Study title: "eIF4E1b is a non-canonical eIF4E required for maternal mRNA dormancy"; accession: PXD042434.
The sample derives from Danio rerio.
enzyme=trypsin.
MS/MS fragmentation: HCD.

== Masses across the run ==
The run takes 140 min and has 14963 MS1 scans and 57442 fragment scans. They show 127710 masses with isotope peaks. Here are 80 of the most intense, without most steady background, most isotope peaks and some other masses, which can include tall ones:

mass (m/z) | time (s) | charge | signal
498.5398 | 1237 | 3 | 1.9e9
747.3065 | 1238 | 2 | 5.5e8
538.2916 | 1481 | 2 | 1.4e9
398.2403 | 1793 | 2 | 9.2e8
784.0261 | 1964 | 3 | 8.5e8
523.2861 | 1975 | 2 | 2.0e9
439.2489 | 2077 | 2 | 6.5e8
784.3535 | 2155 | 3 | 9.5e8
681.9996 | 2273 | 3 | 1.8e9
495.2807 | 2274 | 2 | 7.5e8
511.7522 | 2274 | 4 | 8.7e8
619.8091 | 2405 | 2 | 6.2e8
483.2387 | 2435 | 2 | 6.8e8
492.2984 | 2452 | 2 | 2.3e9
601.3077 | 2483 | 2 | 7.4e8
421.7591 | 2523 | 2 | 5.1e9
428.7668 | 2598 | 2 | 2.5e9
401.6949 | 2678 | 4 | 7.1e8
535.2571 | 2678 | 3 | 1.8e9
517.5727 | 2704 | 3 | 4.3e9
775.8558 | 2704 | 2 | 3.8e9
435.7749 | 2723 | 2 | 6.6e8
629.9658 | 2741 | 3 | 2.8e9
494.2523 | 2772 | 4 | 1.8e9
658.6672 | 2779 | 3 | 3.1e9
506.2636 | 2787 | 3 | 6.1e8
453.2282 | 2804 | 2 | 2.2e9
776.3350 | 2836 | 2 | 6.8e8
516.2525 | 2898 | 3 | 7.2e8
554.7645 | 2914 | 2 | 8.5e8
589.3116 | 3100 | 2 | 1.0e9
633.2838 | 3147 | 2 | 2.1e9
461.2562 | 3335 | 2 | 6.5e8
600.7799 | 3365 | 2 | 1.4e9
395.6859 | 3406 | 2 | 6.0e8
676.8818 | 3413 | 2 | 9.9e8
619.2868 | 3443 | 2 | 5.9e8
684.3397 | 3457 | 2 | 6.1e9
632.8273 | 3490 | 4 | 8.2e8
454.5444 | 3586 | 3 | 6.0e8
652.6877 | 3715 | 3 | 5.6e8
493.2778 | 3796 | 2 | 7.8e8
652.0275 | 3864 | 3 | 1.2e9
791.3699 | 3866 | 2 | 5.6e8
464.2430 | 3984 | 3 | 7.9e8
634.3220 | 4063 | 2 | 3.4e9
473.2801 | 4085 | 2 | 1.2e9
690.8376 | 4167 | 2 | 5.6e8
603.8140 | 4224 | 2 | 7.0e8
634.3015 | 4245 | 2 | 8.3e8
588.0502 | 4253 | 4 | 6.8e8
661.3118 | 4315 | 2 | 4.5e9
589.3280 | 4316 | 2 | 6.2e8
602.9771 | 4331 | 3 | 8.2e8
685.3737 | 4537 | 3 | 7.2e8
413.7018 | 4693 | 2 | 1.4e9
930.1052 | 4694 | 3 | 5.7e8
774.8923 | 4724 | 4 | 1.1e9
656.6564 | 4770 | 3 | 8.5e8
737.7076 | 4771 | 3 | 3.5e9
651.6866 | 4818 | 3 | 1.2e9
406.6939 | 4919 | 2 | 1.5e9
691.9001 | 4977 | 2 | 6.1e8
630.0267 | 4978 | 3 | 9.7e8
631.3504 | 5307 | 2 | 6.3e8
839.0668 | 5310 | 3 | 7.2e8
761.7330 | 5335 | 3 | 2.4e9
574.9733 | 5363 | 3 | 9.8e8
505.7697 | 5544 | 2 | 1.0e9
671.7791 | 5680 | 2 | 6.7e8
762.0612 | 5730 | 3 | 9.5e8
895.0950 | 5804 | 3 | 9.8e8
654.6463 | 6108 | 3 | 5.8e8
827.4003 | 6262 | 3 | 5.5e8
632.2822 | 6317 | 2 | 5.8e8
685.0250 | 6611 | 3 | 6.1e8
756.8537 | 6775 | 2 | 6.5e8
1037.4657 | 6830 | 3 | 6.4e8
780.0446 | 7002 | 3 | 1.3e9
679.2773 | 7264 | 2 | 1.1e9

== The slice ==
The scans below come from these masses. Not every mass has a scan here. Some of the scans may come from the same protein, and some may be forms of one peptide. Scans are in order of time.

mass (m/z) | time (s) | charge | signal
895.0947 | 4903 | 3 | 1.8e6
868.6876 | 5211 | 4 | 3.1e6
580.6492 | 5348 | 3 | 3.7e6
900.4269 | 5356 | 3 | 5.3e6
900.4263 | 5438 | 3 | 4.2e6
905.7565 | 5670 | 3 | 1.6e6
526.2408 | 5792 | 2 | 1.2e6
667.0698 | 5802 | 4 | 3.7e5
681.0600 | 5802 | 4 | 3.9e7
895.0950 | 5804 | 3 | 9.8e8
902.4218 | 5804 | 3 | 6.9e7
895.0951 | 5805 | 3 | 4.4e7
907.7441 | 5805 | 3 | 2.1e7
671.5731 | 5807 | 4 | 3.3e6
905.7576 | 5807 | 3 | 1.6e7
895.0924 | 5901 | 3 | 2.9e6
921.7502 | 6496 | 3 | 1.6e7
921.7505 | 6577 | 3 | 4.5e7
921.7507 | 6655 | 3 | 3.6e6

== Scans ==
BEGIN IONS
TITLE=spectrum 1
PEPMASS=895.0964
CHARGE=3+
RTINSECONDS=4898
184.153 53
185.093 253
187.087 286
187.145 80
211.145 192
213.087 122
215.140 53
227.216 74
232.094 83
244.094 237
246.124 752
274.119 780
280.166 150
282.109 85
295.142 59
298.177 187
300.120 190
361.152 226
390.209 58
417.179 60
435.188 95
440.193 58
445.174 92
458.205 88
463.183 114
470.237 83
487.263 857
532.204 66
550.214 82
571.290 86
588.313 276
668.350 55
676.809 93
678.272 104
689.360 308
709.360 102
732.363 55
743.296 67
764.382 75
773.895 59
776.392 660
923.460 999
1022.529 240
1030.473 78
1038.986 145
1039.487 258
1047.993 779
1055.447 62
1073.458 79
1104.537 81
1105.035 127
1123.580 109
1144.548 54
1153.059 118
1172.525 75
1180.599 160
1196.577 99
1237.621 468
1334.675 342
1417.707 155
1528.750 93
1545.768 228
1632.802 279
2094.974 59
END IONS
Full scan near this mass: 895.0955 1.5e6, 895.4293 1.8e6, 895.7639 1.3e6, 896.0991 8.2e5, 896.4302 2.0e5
Fragment annotation:
390.209	y4
487.263	y5 +P
588.313	y6 +T
689.360	y7 +T
776.392	y8 +S
923.460	y9 +F
1022.529	y10 +V
1123.580	y11 +T
1180.599	y12 +G
1237.621	y13 +G
1334.675	y14 +P
274.119	b2 +SW
361.152	b3 +S
458.205	b4 +P
571.290	b5 +L
470.237	y5-NH3
1417.707	y15-H2O
709.360	y15-H2O²⁺
1545.768	y16-H2O
1632.802	y17-H2O
2094.974	y21-H2O
1047.993	y21-H2O²⁺
1104.537	y22-H2O²⁺
1105.035	y22-NH3²⁺
1153.059	y23-H2O²⁺
1196.577	y24-H2O²⁺
440.193	b4-H2O
246.124	a2
185.093	int SP
211.145	int PL
213.087	int PD
280.166	int SPL-H2O
282.109	int PDS-H2O
298.177	int SPL
300.120	int PDS
463.183	int PDSY
550.214	int PDSYS
678.272	int PDSYSQ
Likeliest peptide: SWSPLPDSYSQTPGGTVFSTTPGGTR
Certainty: near certain, 99%
Protein: Eukaryotic translation initiation factor 4E-binding protein 3 (eif4ebp3, Q5U3D2)

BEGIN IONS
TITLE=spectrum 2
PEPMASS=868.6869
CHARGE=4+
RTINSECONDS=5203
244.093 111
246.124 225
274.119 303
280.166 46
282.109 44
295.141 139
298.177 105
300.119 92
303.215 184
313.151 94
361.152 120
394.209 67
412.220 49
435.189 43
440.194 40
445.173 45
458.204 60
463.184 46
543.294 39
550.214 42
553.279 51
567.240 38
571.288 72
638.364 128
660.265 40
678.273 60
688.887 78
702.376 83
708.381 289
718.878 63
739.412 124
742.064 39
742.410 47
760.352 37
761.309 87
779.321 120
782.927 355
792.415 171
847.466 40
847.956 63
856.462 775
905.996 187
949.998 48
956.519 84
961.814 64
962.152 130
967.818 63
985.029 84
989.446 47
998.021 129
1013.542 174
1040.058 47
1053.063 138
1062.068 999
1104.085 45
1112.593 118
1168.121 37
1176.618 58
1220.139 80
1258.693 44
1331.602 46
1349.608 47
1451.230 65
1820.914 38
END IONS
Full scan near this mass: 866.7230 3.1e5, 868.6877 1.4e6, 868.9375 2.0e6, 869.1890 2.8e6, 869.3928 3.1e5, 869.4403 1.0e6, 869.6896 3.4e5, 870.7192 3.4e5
Relative to scan 1, this peptide measures about 788.45 Da heavier. The peaks in common include that scan's b2, b3, b4 and b5.
Fragment annotation:
303.215	y2 +RK
638.364	y11²⁺
688.887	y12²⁺ +T
739.412	y13²⁺ +T
782.927	y14²⁺ +S
856.462	y15²⁺ +F
905.996	y16²⁺ +V
956.519	y17²⁺ +T
985.029	y18²⁺ +G
1013.542	y19²⁺ +G
1062.068	y20²⁺ +P
708.381	y20³⁺
1112.593	y21²⁺ +T
742.064	y21³⁺
1176.618	y22²⁺ +Q
1220.139	y23²⁺ +S
1451.230	y27²⁺
967.818	y27³⁺
274.119	b2 +SW
361.152	b3 +S
458.204	b4 +P
571.288	b5 +L
1349.608	b12
1258.693	y11-NH3
847.956	y15-NH3²⁺
1053.063	y20-H2O²⁺
1104.085	y21-NH3²⁺
440.194	b4-H2O
553.279	b5-H2O
1331.602	b12-H2O
246.124	a2
543.294	a5
280.166	int SPL-H2O
282.109	int PDS-H2O
298.177	int SPL
300.119	int PDS
313.151	int TPGG
412.220	int PGGTV
463.184	int PDSY
550.214	int PDSYS
678.273	int PDSYSQ
Likeliest peptide: SWSPLPDSYSQTPGGTVFSTTPGGTRIIYDRK
Certainty: near certain, 99%
Protein: Eukaryotic translation initiation factor 4E-binding protein 3 (eif4ebp3, Q5U3D2)

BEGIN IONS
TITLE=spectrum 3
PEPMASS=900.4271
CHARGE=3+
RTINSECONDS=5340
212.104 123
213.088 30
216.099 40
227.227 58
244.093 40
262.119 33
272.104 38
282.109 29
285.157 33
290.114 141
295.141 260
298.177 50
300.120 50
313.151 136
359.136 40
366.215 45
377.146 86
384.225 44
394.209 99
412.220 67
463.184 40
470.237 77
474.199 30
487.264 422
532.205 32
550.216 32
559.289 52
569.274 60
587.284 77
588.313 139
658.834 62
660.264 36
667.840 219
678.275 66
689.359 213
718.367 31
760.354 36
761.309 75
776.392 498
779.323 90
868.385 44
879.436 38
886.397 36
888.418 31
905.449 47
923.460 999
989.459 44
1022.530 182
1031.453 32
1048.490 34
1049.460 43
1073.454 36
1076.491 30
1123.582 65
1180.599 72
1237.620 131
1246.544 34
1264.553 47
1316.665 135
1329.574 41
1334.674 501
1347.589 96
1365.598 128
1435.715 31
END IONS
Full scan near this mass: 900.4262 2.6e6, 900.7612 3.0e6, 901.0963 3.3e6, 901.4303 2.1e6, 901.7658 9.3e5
Relative to scan 1, this peptide measures about 15.99 Da heavier. The peaks in common include that scan's y7, y8, y9, y10, y11, y12, y13 and y14. Shifted by that mass: that scan's b2 to 290.114, b3 to 377.146, b4 to 474.199, b5 to 587.284.
Fragment annotation:
487.264	y5
588.313	y6 +T
689.359	y7 +T
776.392	y8 +S
923.460	y9 +F
1022.530	y10 +V
1123.582	y11 +T
1180.599	y12 +G
1237.620	y13 +G
1334.674	y14 +P
667.840	y14²⁺
1435.715	y15 +T
718.367	y15²⁺
290.114	b2 +SW[+15.9949]
377.146	b3 +S
474.199	b4 +P
587.284	b5 +L
886.397	b8 +PDS
1049.460	b9 +Y
1264.553	b11 +SQ
1365.598	b12 +T
470.237	y5-NH3
905.449	y9-H2O
1316.665	y14-H2O
658.834	y14-H2O²⁺
1048.490	y21-NH3²⁺
272.104	b2-H2O
359.136	b3-H2O
569.274	b5-H2O
868.385	b8-H2O
1031.453	b9-H2O
1246.544	b11-H2O
1347.589	b12-H2O
262.119	a2
559.289	a5
212.104	int PGG
213.088	int PD
216.099	int SQ
282.109	int PDS-H2O
298.177	int SPL
300.120	int PDS
313.151	int TPGG
412.220	int PGGTV
463.184	int PDSY
550.216	int PDSYS
678.275	int PDSYSQ
Likeliest peptide: SW[+15.9949]SPLPDSYSQTPGGTVFSTTPGGTR
Certainty: likely, 75%
Protein: Eukaryotic translation initiation factor 4E-binding protein 3 (eif4ebp3, Q5U3D2), if the peptide is right

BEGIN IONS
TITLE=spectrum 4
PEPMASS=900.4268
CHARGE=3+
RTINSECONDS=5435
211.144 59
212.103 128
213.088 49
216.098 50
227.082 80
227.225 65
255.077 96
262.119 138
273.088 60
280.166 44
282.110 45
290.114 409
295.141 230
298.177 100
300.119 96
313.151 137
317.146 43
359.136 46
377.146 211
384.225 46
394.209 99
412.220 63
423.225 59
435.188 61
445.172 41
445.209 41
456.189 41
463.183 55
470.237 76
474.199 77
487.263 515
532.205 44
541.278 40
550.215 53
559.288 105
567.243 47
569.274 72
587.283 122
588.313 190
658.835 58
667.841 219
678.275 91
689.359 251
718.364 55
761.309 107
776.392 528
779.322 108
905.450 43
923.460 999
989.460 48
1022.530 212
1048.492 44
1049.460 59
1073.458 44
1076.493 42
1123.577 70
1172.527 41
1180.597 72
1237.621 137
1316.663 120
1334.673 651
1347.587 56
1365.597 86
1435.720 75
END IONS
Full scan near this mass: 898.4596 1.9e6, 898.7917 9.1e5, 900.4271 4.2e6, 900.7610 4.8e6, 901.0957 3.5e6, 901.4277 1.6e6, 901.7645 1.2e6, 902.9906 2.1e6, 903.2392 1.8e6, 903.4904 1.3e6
Relative to scan 1, this peptide measures about 15.99 Da heavier. Recurring here: scan 1's y7, y8, y9, y10, y11, y12, y13 and y14. Moved by the same mass: scan 1's b2 to 290.114, b3 to 377.146, b4 to 474.199, b5 to 587.283.
Fragment annotation:
487.263	y5
588.313	y6 +T
689.359	y7 +T
776.392	y8 +S
923.460	y9 +F
1022.530	y10 +V
1123.577	y11 +T
1180.597	y12 +G
1237.621	y13 +G
1334.673	y14 +P
667.841	y14²⁺
1435.720	y15 +T
718.364	y15²⁺
290.114	b2 +SW[+15.9949]
377.146	b3 +S
474.199	b4 +P
587.283	b5 +L
1049.460	b9
1365.597	b12 +SQT
470.237	y5-NH3
905.450	y9-H2O
1316.663	y14-H2O
658.835	y14-H2O²⁺
1048.492	y21-NH3²⁺
359.136	b3-H2O
456.189	b4-H2O
569.274	b5-H2O
1347.587	b12-H2O
262.119	a2
559.288	a5
211.144	int PL
212.103	int PGG
213.088	int PD
216.098	int SQ
280.166	int SPL-H2O
282.110	int PDS-H2O
298.177	int SPL
300.119	int PDS
313.151	int TPGG
317.146	int SQT
412.220	int PGGTV
423.225	int PLPD
463.183	int PDSY
550.215	int PDSYS
678.275	int PDSYSQ
Likeliest peptide: SW[+15.9949]SPLPDSYSQTPGGTVFSTTPGGTR
Certainty: likely, 75%
Protein: Eukaryotic translation initiation factor 4E-binding protein 3 (eif4ebp3, Q5U3D2), if the peptide is right

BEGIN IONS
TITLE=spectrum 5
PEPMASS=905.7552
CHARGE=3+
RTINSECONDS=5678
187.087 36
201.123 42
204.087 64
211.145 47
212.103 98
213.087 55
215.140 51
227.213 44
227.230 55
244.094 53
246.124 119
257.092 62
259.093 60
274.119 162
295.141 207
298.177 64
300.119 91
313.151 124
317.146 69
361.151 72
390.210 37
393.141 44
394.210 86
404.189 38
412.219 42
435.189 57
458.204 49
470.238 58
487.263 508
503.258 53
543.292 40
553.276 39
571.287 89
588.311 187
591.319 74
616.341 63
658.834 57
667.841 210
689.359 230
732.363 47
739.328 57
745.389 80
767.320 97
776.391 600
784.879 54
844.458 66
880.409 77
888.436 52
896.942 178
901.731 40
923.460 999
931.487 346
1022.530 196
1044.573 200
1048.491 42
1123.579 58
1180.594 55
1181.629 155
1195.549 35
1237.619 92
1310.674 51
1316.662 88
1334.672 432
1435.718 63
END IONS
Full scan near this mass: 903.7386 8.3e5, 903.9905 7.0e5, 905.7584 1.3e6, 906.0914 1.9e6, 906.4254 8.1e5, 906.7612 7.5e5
Fragment annotation: nothing assigned
Likeliest peptide: not identified

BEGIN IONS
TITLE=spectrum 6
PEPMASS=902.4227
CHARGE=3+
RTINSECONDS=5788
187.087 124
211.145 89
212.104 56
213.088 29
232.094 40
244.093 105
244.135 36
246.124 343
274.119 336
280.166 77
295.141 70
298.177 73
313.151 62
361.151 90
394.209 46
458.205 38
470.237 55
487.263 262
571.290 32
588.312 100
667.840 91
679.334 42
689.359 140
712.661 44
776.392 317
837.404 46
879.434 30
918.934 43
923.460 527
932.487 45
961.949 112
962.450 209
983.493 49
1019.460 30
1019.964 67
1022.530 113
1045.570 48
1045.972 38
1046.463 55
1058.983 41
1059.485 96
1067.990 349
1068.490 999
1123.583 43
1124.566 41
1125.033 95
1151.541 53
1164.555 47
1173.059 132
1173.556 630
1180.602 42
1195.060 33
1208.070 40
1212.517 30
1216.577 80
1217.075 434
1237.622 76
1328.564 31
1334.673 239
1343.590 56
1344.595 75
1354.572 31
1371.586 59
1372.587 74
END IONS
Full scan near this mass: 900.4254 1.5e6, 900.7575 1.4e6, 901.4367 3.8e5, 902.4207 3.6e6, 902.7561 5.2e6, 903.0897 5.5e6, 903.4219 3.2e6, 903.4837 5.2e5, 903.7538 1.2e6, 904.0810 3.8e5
Against scan 1, the neutral mass is about 21.98 Da heavier. Recurring here: scan 1's y7, y8, y9, y10, y11, y12, y13 and y14.
Fragment annotation:
487.263	y5
244.135	y5²⁺
588.312	y6 +T
689.359	y7 +T
776.392	y8 +S
923.460	y9 +F
1022.530	y10 +V
1123.583	y11 +T
1180.602	y12 +G
1237.622	y13 +G
1334.673	y14 +P
667.840	y14²⁺
1019.460	y20²⁺
1067.990	y21²⁺ +P
1173.059	y23²⁺ +PL
1216.577	y24²⁺ +S
274.119	b2 +SW
361.151	b3 +S
458.205	b4 +P
571.290	b5 +L
1371.586	b12
470.237	y5-NH3
1058.983	y21-H2O²⁺
1059.485	y21-NH3²⁺
1164.555	y23-NH3²⁺
1208.070	y24-NH3²⁺
1354.572	b12-NH3
246.124	a2
1343.590	a12
211.145	int PL
212.104	int PGG
280.166	int SPL-H2O
298.177	int SPL
313.151	int TPGG
1019.964	y20²⁺ iso1
1344.595	a12 iso1
1372.587	b12 iso1
Likeliest peptide: SWSPLPDSYSQTPGGTVFSTTPGGTR + a sodium ion in place of a proton (+21.982 Da) (site open)
Certainty: very likely, 90%
Protein: Eukaryotic translation initiation factor 4E-binding protein 3 (eif4ebp3, Q5U3D2)

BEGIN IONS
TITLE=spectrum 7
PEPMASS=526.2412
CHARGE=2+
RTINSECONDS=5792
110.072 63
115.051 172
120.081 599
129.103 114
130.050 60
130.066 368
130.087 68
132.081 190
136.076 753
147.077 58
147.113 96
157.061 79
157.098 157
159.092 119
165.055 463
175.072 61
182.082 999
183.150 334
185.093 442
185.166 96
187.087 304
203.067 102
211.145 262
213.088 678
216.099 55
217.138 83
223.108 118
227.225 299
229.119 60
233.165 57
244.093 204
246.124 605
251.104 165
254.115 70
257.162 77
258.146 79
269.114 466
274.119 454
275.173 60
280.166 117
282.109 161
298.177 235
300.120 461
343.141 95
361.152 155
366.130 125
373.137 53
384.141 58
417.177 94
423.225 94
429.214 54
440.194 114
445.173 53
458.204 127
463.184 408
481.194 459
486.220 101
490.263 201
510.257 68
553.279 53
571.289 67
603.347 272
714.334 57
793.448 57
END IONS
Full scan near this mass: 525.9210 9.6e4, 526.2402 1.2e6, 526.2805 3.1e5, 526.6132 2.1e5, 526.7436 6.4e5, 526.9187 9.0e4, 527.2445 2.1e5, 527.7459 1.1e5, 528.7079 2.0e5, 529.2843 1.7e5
Relative to scan 1, this peptide measures about 1631.80 Da lighter. Recurring here: that scan's b2, b3, b4 and b5.
Fragment annotation:
182.082	y1 +Y
269.114	y2 +S
384.141	y3 +D
481.194	y4 +P
274.119	b2 +SW
361.152	b3 +S
458.204	b4 +P
571.289	b5 +L
251.104	y2-H2O
366.130	y3-H2O
463.184	y4-H2O
343.141	b3-H2O
440.194	b4-H2O
553.279	b5-H2O
246.124	a2
280.166	int SPL-H2O
282.109	int PDS-H2O
298.177	int SPL
300.120	int PDS
423.225	int PLPD
510.257	int PLPDS
136.076	imm Y
159.092	imm W
Likeliest peptide: SWSPLPDSY
Certainty: near certain, 99%
Protein: Eukaryotic translation initiation factor 4E-binding protein 3 (eif4ebp3, Q5U3D2)

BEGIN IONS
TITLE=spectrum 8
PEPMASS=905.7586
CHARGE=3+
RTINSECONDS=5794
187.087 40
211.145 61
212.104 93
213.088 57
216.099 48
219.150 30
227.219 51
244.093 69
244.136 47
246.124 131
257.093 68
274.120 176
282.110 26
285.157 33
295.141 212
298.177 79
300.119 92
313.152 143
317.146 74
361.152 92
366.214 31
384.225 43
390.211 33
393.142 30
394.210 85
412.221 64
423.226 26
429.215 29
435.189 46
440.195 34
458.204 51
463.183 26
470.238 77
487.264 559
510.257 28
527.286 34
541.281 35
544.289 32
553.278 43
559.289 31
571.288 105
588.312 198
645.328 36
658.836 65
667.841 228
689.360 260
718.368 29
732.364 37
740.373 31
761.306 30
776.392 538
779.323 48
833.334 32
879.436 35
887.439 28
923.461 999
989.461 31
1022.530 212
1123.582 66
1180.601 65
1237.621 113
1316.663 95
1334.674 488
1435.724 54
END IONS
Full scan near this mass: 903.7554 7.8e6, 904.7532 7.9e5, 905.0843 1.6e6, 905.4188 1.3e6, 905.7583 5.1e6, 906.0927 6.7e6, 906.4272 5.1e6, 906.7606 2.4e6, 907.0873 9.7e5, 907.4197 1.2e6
Fragment annotation: nothing assigned
Likeliest peptide: unassigned

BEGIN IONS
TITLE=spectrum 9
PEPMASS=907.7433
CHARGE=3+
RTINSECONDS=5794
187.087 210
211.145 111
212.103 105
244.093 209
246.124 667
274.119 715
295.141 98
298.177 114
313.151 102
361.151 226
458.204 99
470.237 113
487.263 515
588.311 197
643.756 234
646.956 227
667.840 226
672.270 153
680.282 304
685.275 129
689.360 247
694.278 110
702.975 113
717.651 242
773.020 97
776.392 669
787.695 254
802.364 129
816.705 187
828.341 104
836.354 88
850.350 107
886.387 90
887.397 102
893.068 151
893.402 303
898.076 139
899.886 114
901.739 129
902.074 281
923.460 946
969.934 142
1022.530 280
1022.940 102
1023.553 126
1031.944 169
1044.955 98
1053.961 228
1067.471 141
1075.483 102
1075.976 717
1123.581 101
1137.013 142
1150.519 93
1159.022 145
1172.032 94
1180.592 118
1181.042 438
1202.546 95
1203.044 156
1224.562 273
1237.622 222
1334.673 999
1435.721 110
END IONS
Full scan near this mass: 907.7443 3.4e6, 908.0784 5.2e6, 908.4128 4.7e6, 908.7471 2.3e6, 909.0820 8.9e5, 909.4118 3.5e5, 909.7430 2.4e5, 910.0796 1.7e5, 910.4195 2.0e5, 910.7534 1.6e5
Relative to scan 1, this peptide measures about 37.94 Da heavier. The peaks in common include scan 1's y7, y8, y9, y10, y11, y12, y13 and y14.
Fragment annotation:
487.263	y5
588.311	y6 +T
689.360	y7 +T
776.392	y8 +S
923.460	y9 +F
1022.530	y10 +V
1123.581	y11 +T
1180.592	y12 +G
1237.622	y13 +G
1334.673	y14 +P
667.840	y14²⁺
1435.721	y15 +T
1075.976	y21²⁺
1181.042	y23²⁺ +PL
787.695	y23³⁺
1224.562	y24²⁺ +S
816.705	y24³⁺
274.119	b2 +SW
361.151	b3 +S
458.204	b4 +P
470.237	y5-NH3
1172.032	y23-H2O²⁺
246.124	a2
901.739	parent-H2O³⁺
902.074	parent-NH3³⁺
211.145	int PL
212.103	int PGG
298.177	int SPL
313.151	int TPGG
Likeliest peptide: SWSPLPDSYSQTPGGTVFSTTPGGTR + a calcium ion in place of two protons (+37.947 Da) (site open)
Certainty: very likely, 90%
Protein: Eukaryotic translation initiation factor 4E-binding protein 3 (eif4ebp3, Q5U3D2)

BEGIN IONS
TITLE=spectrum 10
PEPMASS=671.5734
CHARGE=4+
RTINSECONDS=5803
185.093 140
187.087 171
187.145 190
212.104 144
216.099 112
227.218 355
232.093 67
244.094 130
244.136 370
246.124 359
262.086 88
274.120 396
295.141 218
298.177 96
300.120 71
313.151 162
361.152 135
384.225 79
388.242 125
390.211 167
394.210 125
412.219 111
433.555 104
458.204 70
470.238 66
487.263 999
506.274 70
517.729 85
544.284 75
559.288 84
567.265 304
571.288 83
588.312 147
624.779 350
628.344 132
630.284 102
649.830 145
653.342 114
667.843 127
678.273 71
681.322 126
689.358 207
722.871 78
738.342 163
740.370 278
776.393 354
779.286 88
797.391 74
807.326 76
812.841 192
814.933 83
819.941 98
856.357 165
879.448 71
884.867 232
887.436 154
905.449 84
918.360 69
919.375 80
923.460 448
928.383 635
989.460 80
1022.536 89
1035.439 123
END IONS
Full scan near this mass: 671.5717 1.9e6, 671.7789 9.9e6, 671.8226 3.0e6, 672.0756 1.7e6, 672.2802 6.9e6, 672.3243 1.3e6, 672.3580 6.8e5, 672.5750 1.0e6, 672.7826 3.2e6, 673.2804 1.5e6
Same neutral mass as scan 1, in a different charge state, but 15 min later. The peaks in common include scan 1's b5, y4, y5, y6, y7, y8, y9 and y10.
Fragment annotation:
390.211	y4
487.263	y5 +P
244.136	y5²⁺
588.312	y6 +T
689.358	y7 +T
776.393	y8 +S
923.460	y9 +F
1022.536	y10 +V
667.843	y14²⁺
274.120	b2 +SW
361.152	b3 +S
458.204	b4 +P
571.288	b5 +L
470.238	y5-NH3
905.449	y9-H2O
246.124	a2
212.104	int PGG
216.099	int GGT
298.177	int SPL
300.120	int PDS
313.151	int TPGG
412.219	int PGGTV
559.288	int PGGTVF
678.273	int PDSYSQ
Likeliest peptide: SWSPLPDSYSQTPGGTVFSTTPGGTR
Certainty: very likely, 90%
Protein: Eukaryotic translation initiation factor 4E-binding protein 3 (eif4ebp3, Q5U3D2)

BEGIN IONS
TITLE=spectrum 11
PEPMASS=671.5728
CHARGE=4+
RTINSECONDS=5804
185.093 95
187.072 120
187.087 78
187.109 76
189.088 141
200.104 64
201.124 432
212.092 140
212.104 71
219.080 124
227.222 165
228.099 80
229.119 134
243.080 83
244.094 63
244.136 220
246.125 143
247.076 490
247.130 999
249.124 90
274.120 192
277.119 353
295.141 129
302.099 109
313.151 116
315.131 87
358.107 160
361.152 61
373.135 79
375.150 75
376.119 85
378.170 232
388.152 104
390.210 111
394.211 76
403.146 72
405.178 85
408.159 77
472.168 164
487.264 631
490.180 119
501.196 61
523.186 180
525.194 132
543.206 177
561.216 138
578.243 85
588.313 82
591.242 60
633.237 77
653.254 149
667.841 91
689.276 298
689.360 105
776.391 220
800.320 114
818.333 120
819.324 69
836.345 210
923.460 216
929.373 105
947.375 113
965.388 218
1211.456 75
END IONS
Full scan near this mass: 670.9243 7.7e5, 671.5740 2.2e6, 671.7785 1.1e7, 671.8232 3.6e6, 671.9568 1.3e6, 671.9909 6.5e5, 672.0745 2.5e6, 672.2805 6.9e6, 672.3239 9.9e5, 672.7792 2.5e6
Same precursor as scan 10 and at about the same time. The peaks in common include scan 10's y4, y5, y5²⁺, y6, y7, y8, y9 and y14²⁺.
Fragment annotation:
390.210	y4
487.264	y5 +P
244.136	y5²⁺
588.313	y6 +T
689.360	y7 +T
776.391	y8 +S
923.460	y9 +F
667.841	y14²⁺
274.120	b2 +SW
361.152	b3 +S
246.125	a2
212.104	int PGG
313.151	int TPGG
Likeliest peptide: SWSPLPDSYSQTPGGTVFSTTPGGTR
Certainty: very likely, 90%
Protein: Eukaryotic translation initiation factor 4E-binding protein 3 (eif4ebp3, Q5U3D2)
Further peaks fit a co-eluting peptide: STGEDAQFEMDI (2+), giving b2 189.088, y2 247.130, b4 375.150, y3 378.170, b5 490.180, b6 561.216, b7 689.276, b8 836.345, b9 965.388, b11 1211.456

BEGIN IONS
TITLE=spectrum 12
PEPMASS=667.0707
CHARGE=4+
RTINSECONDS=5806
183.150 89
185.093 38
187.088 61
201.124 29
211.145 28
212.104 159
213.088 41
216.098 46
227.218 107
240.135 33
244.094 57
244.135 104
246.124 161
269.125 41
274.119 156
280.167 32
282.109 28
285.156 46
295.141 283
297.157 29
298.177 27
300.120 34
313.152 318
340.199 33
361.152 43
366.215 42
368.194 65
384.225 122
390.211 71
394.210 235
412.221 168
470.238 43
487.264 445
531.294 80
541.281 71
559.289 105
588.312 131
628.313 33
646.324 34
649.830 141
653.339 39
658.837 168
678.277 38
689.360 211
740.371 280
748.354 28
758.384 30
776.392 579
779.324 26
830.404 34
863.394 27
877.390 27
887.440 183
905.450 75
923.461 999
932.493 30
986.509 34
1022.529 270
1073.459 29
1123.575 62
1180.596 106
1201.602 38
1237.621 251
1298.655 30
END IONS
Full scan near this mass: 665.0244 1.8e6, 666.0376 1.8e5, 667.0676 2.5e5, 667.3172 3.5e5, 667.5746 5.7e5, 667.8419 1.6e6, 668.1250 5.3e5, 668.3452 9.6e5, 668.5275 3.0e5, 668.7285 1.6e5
Fragment annotation: nothing assigned
Likeliest peptide: no reliable match

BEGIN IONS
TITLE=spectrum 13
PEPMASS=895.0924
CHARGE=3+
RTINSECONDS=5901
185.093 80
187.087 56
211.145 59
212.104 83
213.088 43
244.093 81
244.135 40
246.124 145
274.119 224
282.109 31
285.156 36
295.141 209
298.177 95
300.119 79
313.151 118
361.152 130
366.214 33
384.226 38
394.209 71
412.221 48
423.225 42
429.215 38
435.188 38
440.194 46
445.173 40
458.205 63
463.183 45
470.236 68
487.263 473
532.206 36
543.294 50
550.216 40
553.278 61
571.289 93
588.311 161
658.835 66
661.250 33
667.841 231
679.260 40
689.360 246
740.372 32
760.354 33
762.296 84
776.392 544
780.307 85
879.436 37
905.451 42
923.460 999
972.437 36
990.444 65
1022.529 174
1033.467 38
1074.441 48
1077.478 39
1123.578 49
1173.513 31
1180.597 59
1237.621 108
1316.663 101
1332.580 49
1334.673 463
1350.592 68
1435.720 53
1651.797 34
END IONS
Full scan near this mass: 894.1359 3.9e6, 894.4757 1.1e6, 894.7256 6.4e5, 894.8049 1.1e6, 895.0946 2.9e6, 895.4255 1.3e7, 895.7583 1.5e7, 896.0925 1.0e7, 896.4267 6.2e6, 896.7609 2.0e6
The same neutral mass as scan 11, in a different charge state, but 2 min later. Shared peaks include scan 11's b3, y5, y5²⁺, y6, y7, y8, y9 and y14²⁺.
Fragment annotation:
487.263	y5
244.135	y5²⁺
588.311	y6 +T
689.360	y7 +T
776.392	y8 +S
923.460	y9 +F
1022.529	y10 +V
1123.578	y11 +T
1180.597	y12 +G
1237.621	y13 +G
1334.673	y14 +P
667.841	y14²⁺
1435.720	y15 +T
274.119	b2 +SW
361.152	b3 +S
458.205	b4 +P
571.289	b5 +L
1033.467	b9
470.236	y5-NH3
905.451	y9-H2O
1316.663	y14-H2O
658.835	y14-H2O²⁺
440.194	b4-H2O
553.278	b5-H2O
1332.580	b12-NH3
246.124	a2
543.294	a5
185.093	int SP
211.145	int PL
212.104	int PGG
213.088	int PD
282.109	int PDS-H2O
298.177	int SPL
300.119	int PDS
313.151	int TPGG
412.221	int PGGTV
423.225	int PLPD
463.183	int PDSY
550.216	int PDSYS
Likeliest peptide: SWSPLPDSYSQTPGGTVFSTTPGGTR
Certainty: near certain, 99%
Protein: Eukaryotic translation initiation factor 4E-binding protein 3 (eif4ebp3, Q5U3D2)

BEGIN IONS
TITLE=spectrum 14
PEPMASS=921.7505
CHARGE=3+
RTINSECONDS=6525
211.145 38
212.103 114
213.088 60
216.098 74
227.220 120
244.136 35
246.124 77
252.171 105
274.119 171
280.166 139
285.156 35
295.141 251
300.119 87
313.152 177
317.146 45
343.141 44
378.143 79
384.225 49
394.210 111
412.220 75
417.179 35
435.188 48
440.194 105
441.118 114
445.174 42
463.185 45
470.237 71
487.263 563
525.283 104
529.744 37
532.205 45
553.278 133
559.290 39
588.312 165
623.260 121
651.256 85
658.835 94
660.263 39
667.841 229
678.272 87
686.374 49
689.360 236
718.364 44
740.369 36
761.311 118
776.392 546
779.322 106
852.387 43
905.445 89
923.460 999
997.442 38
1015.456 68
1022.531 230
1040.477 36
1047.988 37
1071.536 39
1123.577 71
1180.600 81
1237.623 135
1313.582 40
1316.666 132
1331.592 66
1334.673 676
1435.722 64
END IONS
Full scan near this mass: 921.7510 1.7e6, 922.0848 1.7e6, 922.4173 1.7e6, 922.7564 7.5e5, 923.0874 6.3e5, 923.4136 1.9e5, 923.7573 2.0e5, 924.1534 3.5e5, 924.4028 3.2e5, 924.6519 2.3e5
Compared with scan 1, this peptide measures about 79.96 Da heavier. Recurring here: that scan's y7, y8, y9, y10, y11, y12, y13 and y14. Moved by the same mass: scan 1's b3 to 441.118, b5 to 651.256.
Fragment annotation:
487.263	y5
244.136	y5²⁺
588.312	y6 +T
689.360	y7 +T
776.392	y8 +S
923.460	y9 +F
1022.531	y10 +V
1123.577	y11 +T
1180.600	y12 +G
1237.623	y13 +G
1334.673	y14 +P
667.841	y14²⁺
1435.722	y15 +T
718.364	y15²⁺
274.119	b2 +SW
441.118	b3 +S[+79.9663]
651.256	b5 +PL
470.237	y5-NH3
905.445	y9-H2O
1316.666	y14-H2O
658.835	y14-H2O²⁺
1047.988	y21-H2O²⁺
343.141	b3-H3PO4
440.194	b4-H3PO4
553.278	b5-H3PO4
852.387	b8-H3PO4
1015.456	b9-H3PO4
1331.592	b12-H3PO4
246.124	a2
623.260	a5
211.145	int PL
212.103	int PGG
213.088	int PD
216.098	int SQ
300.119	int PDS
313.152	int TPGG
317.146	int SQT
378.143	int S[+79.9663]PL
412.220	int PGGTV
463.185	int PDSY
559.290	int PGGTVF
678.272	int PDSYSQ
Likeliest peptide: SWS[+79.9663]PLPDSYSQTPGGTVFSTTPGGTR
Certainty: near certain, 98%
Protein: Eukaryotic translation initiation factor 4E-binding protein 3 (eif4ebp3, Q5U3D2)

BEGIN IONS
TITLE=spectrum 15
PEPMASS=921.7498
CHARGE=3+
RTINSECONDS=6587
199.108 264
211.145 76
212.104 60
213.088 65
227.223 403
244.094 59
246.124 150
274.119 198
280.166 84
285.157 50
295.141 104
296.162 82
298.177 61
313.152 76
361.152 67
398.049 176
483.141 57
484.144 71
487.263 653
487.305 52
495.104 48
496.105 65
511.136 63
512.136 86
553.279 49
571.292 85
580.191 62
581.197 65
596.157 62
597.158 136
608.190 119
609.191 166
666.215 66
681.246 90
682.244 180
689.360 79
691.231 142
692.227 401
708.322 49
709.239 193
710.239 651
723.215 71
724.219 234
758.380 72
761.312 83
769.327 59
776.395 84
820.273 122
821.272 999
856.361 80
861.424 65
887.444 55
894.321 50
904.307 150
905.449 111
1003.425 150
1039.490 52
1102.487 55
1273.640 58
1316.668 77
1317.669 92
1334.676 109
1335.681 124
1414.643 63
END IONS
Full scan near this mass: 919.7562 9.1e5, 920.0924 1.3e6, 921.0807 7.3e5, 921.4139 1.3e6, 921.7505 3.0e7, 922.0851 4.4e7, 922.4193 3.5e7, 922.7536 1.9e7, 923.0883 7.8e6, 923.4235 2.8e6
Same precursor as scan 14. A modification may sit on another residue here, which would move the fragments between the two sites. Recurring here: that scan's b2, y5 and y7.
Fragment annotation:
487.263	y5
689.360	y7 +TT
856.361	y8 +S[+79.9663]
1003.425	y9 +F
1102.487	y10 +V
1414.643	y14
274.119	b2 +SW
361.152	b3 +S
571.292	b5 +PL
758.380	y8-H3PO4
905.449	y9-H3PO4
1316.668	y14-H3PO4
553.279	b5-H2O
246.124	a2
212.104	int PGG
280.166	int SPL-H2O
298.177	int SPL
313.152	int TPGG
1317.669	y14-H3PO4 iso1
Likeliest peptide: SWSPLPDSYSQTPGGTVFS[+79.9663]TTPGGTR
Certainty: toss-up, 55%
Next best: SWSPLPDSYSQTPGGTVFSTT[+79.9663]PGGTR (long shot, 15%); SWSPLPDSYSQTPGGTVFST[+79.9663]TPGGTR (long shot, 10%)
The peaks do not settle the modification site.
Protein: Eukaryotic translation initiation factor 4E-binding protein 3 (eif4ebp3, Q5U3D2), if the peptide is right

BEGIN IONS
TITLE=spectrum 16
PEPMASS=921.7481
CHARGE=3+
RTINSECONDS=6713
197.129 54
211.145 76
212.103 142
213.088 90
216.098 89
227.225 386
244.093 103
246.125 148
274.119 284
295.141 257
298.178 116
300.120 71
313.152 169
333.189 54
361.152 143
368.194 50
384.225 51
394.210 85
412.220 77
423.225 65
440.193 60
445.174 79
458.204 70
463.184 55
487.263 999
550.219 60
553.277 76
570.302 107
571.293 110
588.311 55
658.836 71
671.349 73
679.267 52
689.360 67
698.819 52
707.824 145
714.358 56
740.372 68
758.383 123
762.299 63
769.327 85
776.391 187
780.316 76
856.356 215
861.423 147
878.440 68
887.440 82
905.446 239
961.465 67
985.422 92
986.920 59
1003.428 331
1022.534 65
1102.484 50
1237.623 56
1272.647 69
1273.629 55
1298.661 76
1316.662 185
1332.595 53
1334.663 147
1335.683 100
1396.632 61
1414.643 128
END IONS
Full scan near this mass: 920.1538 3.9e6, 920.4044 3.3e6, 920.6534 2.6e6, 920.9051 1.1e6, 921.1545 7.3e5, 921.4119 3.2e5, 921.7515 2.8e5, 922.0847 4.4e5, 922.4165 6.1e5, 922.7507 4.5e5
Fragment annotation:
333.189	y3 +GTR
487.263	y5 +PG
769.327	y7 +TT[+79.9663]
856.356	y8 +S
1003.428	y9 +F
1414.643	y14
707.824	y14²⁺
274.119	b2 +SW
361.152	b3 +S
458.204	b4 +P
571.293	b5 +L
570.302	y6-H3PO4
671.349	y7-H3PO4
758.383	y8-H3PO4
905.446	y9-H3PO4
985.422	y9-H2O
1316.662	y14-H3PO4
1396.632	y14-H2O
658.836	y14-H3PO4²⁺
698.819	y14-H2O²⁺
440.193	b4-H2O
553.277	b5-H2O
246.125	a2
211.145	int PL
212.103	int PGG
213.088	int PD
216.098	int SQ
298.178	int SPL
300.120	int PDS
313.152	int TPGG
412.220	int PGGTV
423.225	int PLPD
463.184	int PDSY
550.219	int PDSYS
Likeliest peptide: SWSPLPDSYSQTPGGTVFSTT[+79.9663]PGGTR
Certainty: toss-up, 45%
Next best: SWSPLPDSYSQTPGGTVFST[+79.9663]TPGGTR (long shot, 30%); SWSPLPDSYSQTPGGTVFS[+79.9663]TTPGGTR (long shot, 15%)
The peaks do not settle the modification site.
Protein: Eukaryotic translation initiation factor 4E-binding protein 3 (eif4ebp3, Q5U3D2)

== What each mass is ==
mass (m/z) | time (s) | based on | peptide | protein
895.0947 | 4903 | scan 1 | SWSPLPDSYSQTPGGTVFSTTPGGTR | eif4ebp3
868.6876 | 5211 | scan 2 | SWSPLPDSYSQTPGGTVFSTTPGGTRIIYDRK | eif4ebp3
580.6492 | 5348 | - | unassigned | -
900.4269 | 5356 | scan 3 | SW[+15.9949]SPLPDSYSQTPGGTVFSTTPGGTR (uncertain) | eif4ebp3, if the peptide is right
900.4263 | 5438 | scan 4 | SW[+15.9949]SPLPDSYSQTPGGTVFSTTPGGTR (uncertain) | eif4ebp3, if the peptide is right
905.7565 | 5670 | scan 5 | unassigned | -
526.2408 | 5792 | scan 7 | SWSPLPDSY | eif4ebp3
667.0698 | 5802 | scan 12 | unassigned | -
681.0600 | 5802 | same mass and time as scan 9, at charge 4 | SWSPLPDSYSQTPGGTVFSTTPGGTR with a calcium ion in place of two protons (+37.947 Da) (unlocalised) | eif4ebp3
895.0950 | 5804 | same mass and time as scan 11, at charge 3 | SWSPLPDSYSQTPGGTVFSTTPGGTR | eif4ebp3
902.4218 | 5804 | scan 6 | SWSPLPDSYSQTPGGTVFSTTPGGTR, carrying a sodium ion in place of a proton (+21.982 Da) at an undetermined site | eif4ebp3
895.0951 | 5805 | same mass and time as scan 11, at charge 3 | SWSPLPDSYSQTPGGTVFSTTPGGTR | eif4ebp3
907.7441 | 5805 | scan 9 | SWSPLPDSYSQTPGGTVFSTTPGGTR and a calcium ion in place of two protons (+37.947 Da), position not fixed by the fragments | eif4ebp3
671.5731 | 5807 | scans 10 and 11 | SWSPLPDSYSQTPGGTVFSTTPGGTR | eif4ebp3
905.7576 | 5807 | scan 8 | unassigned | -
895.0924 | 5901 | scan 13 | SWSPLPDSYSQTPGGTVFSTTPGGTR | eif4ebp3
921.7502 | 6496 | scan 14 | SWS[+79.9663]PLPDSYSQTPGGTVFSTTPGGTR | eif4ebp3
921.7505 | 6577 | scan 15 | SWSPLPDSYSQTPGGTVFS[+79.9663]TTPGGTR (uncertain) | eif4ebp3, if the peptide is right
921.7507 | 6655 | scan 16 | SWSPLPDSYSQTPGGTVFSTT[+79.9663]PGGTR (site uncertain) | eif4ebp3

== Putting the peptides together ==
- Scans 1, 2, 6, 7, 9, 10, 11, 13, 14 and 16: 3 peptides of Eukaryotic translation initiation factor 4E-binding protein 3 (eif4ebp3, Q5U3D2). These scans cover residues 21-52 of its 104 residues. Scans 3, 4 and 15 may belong here too.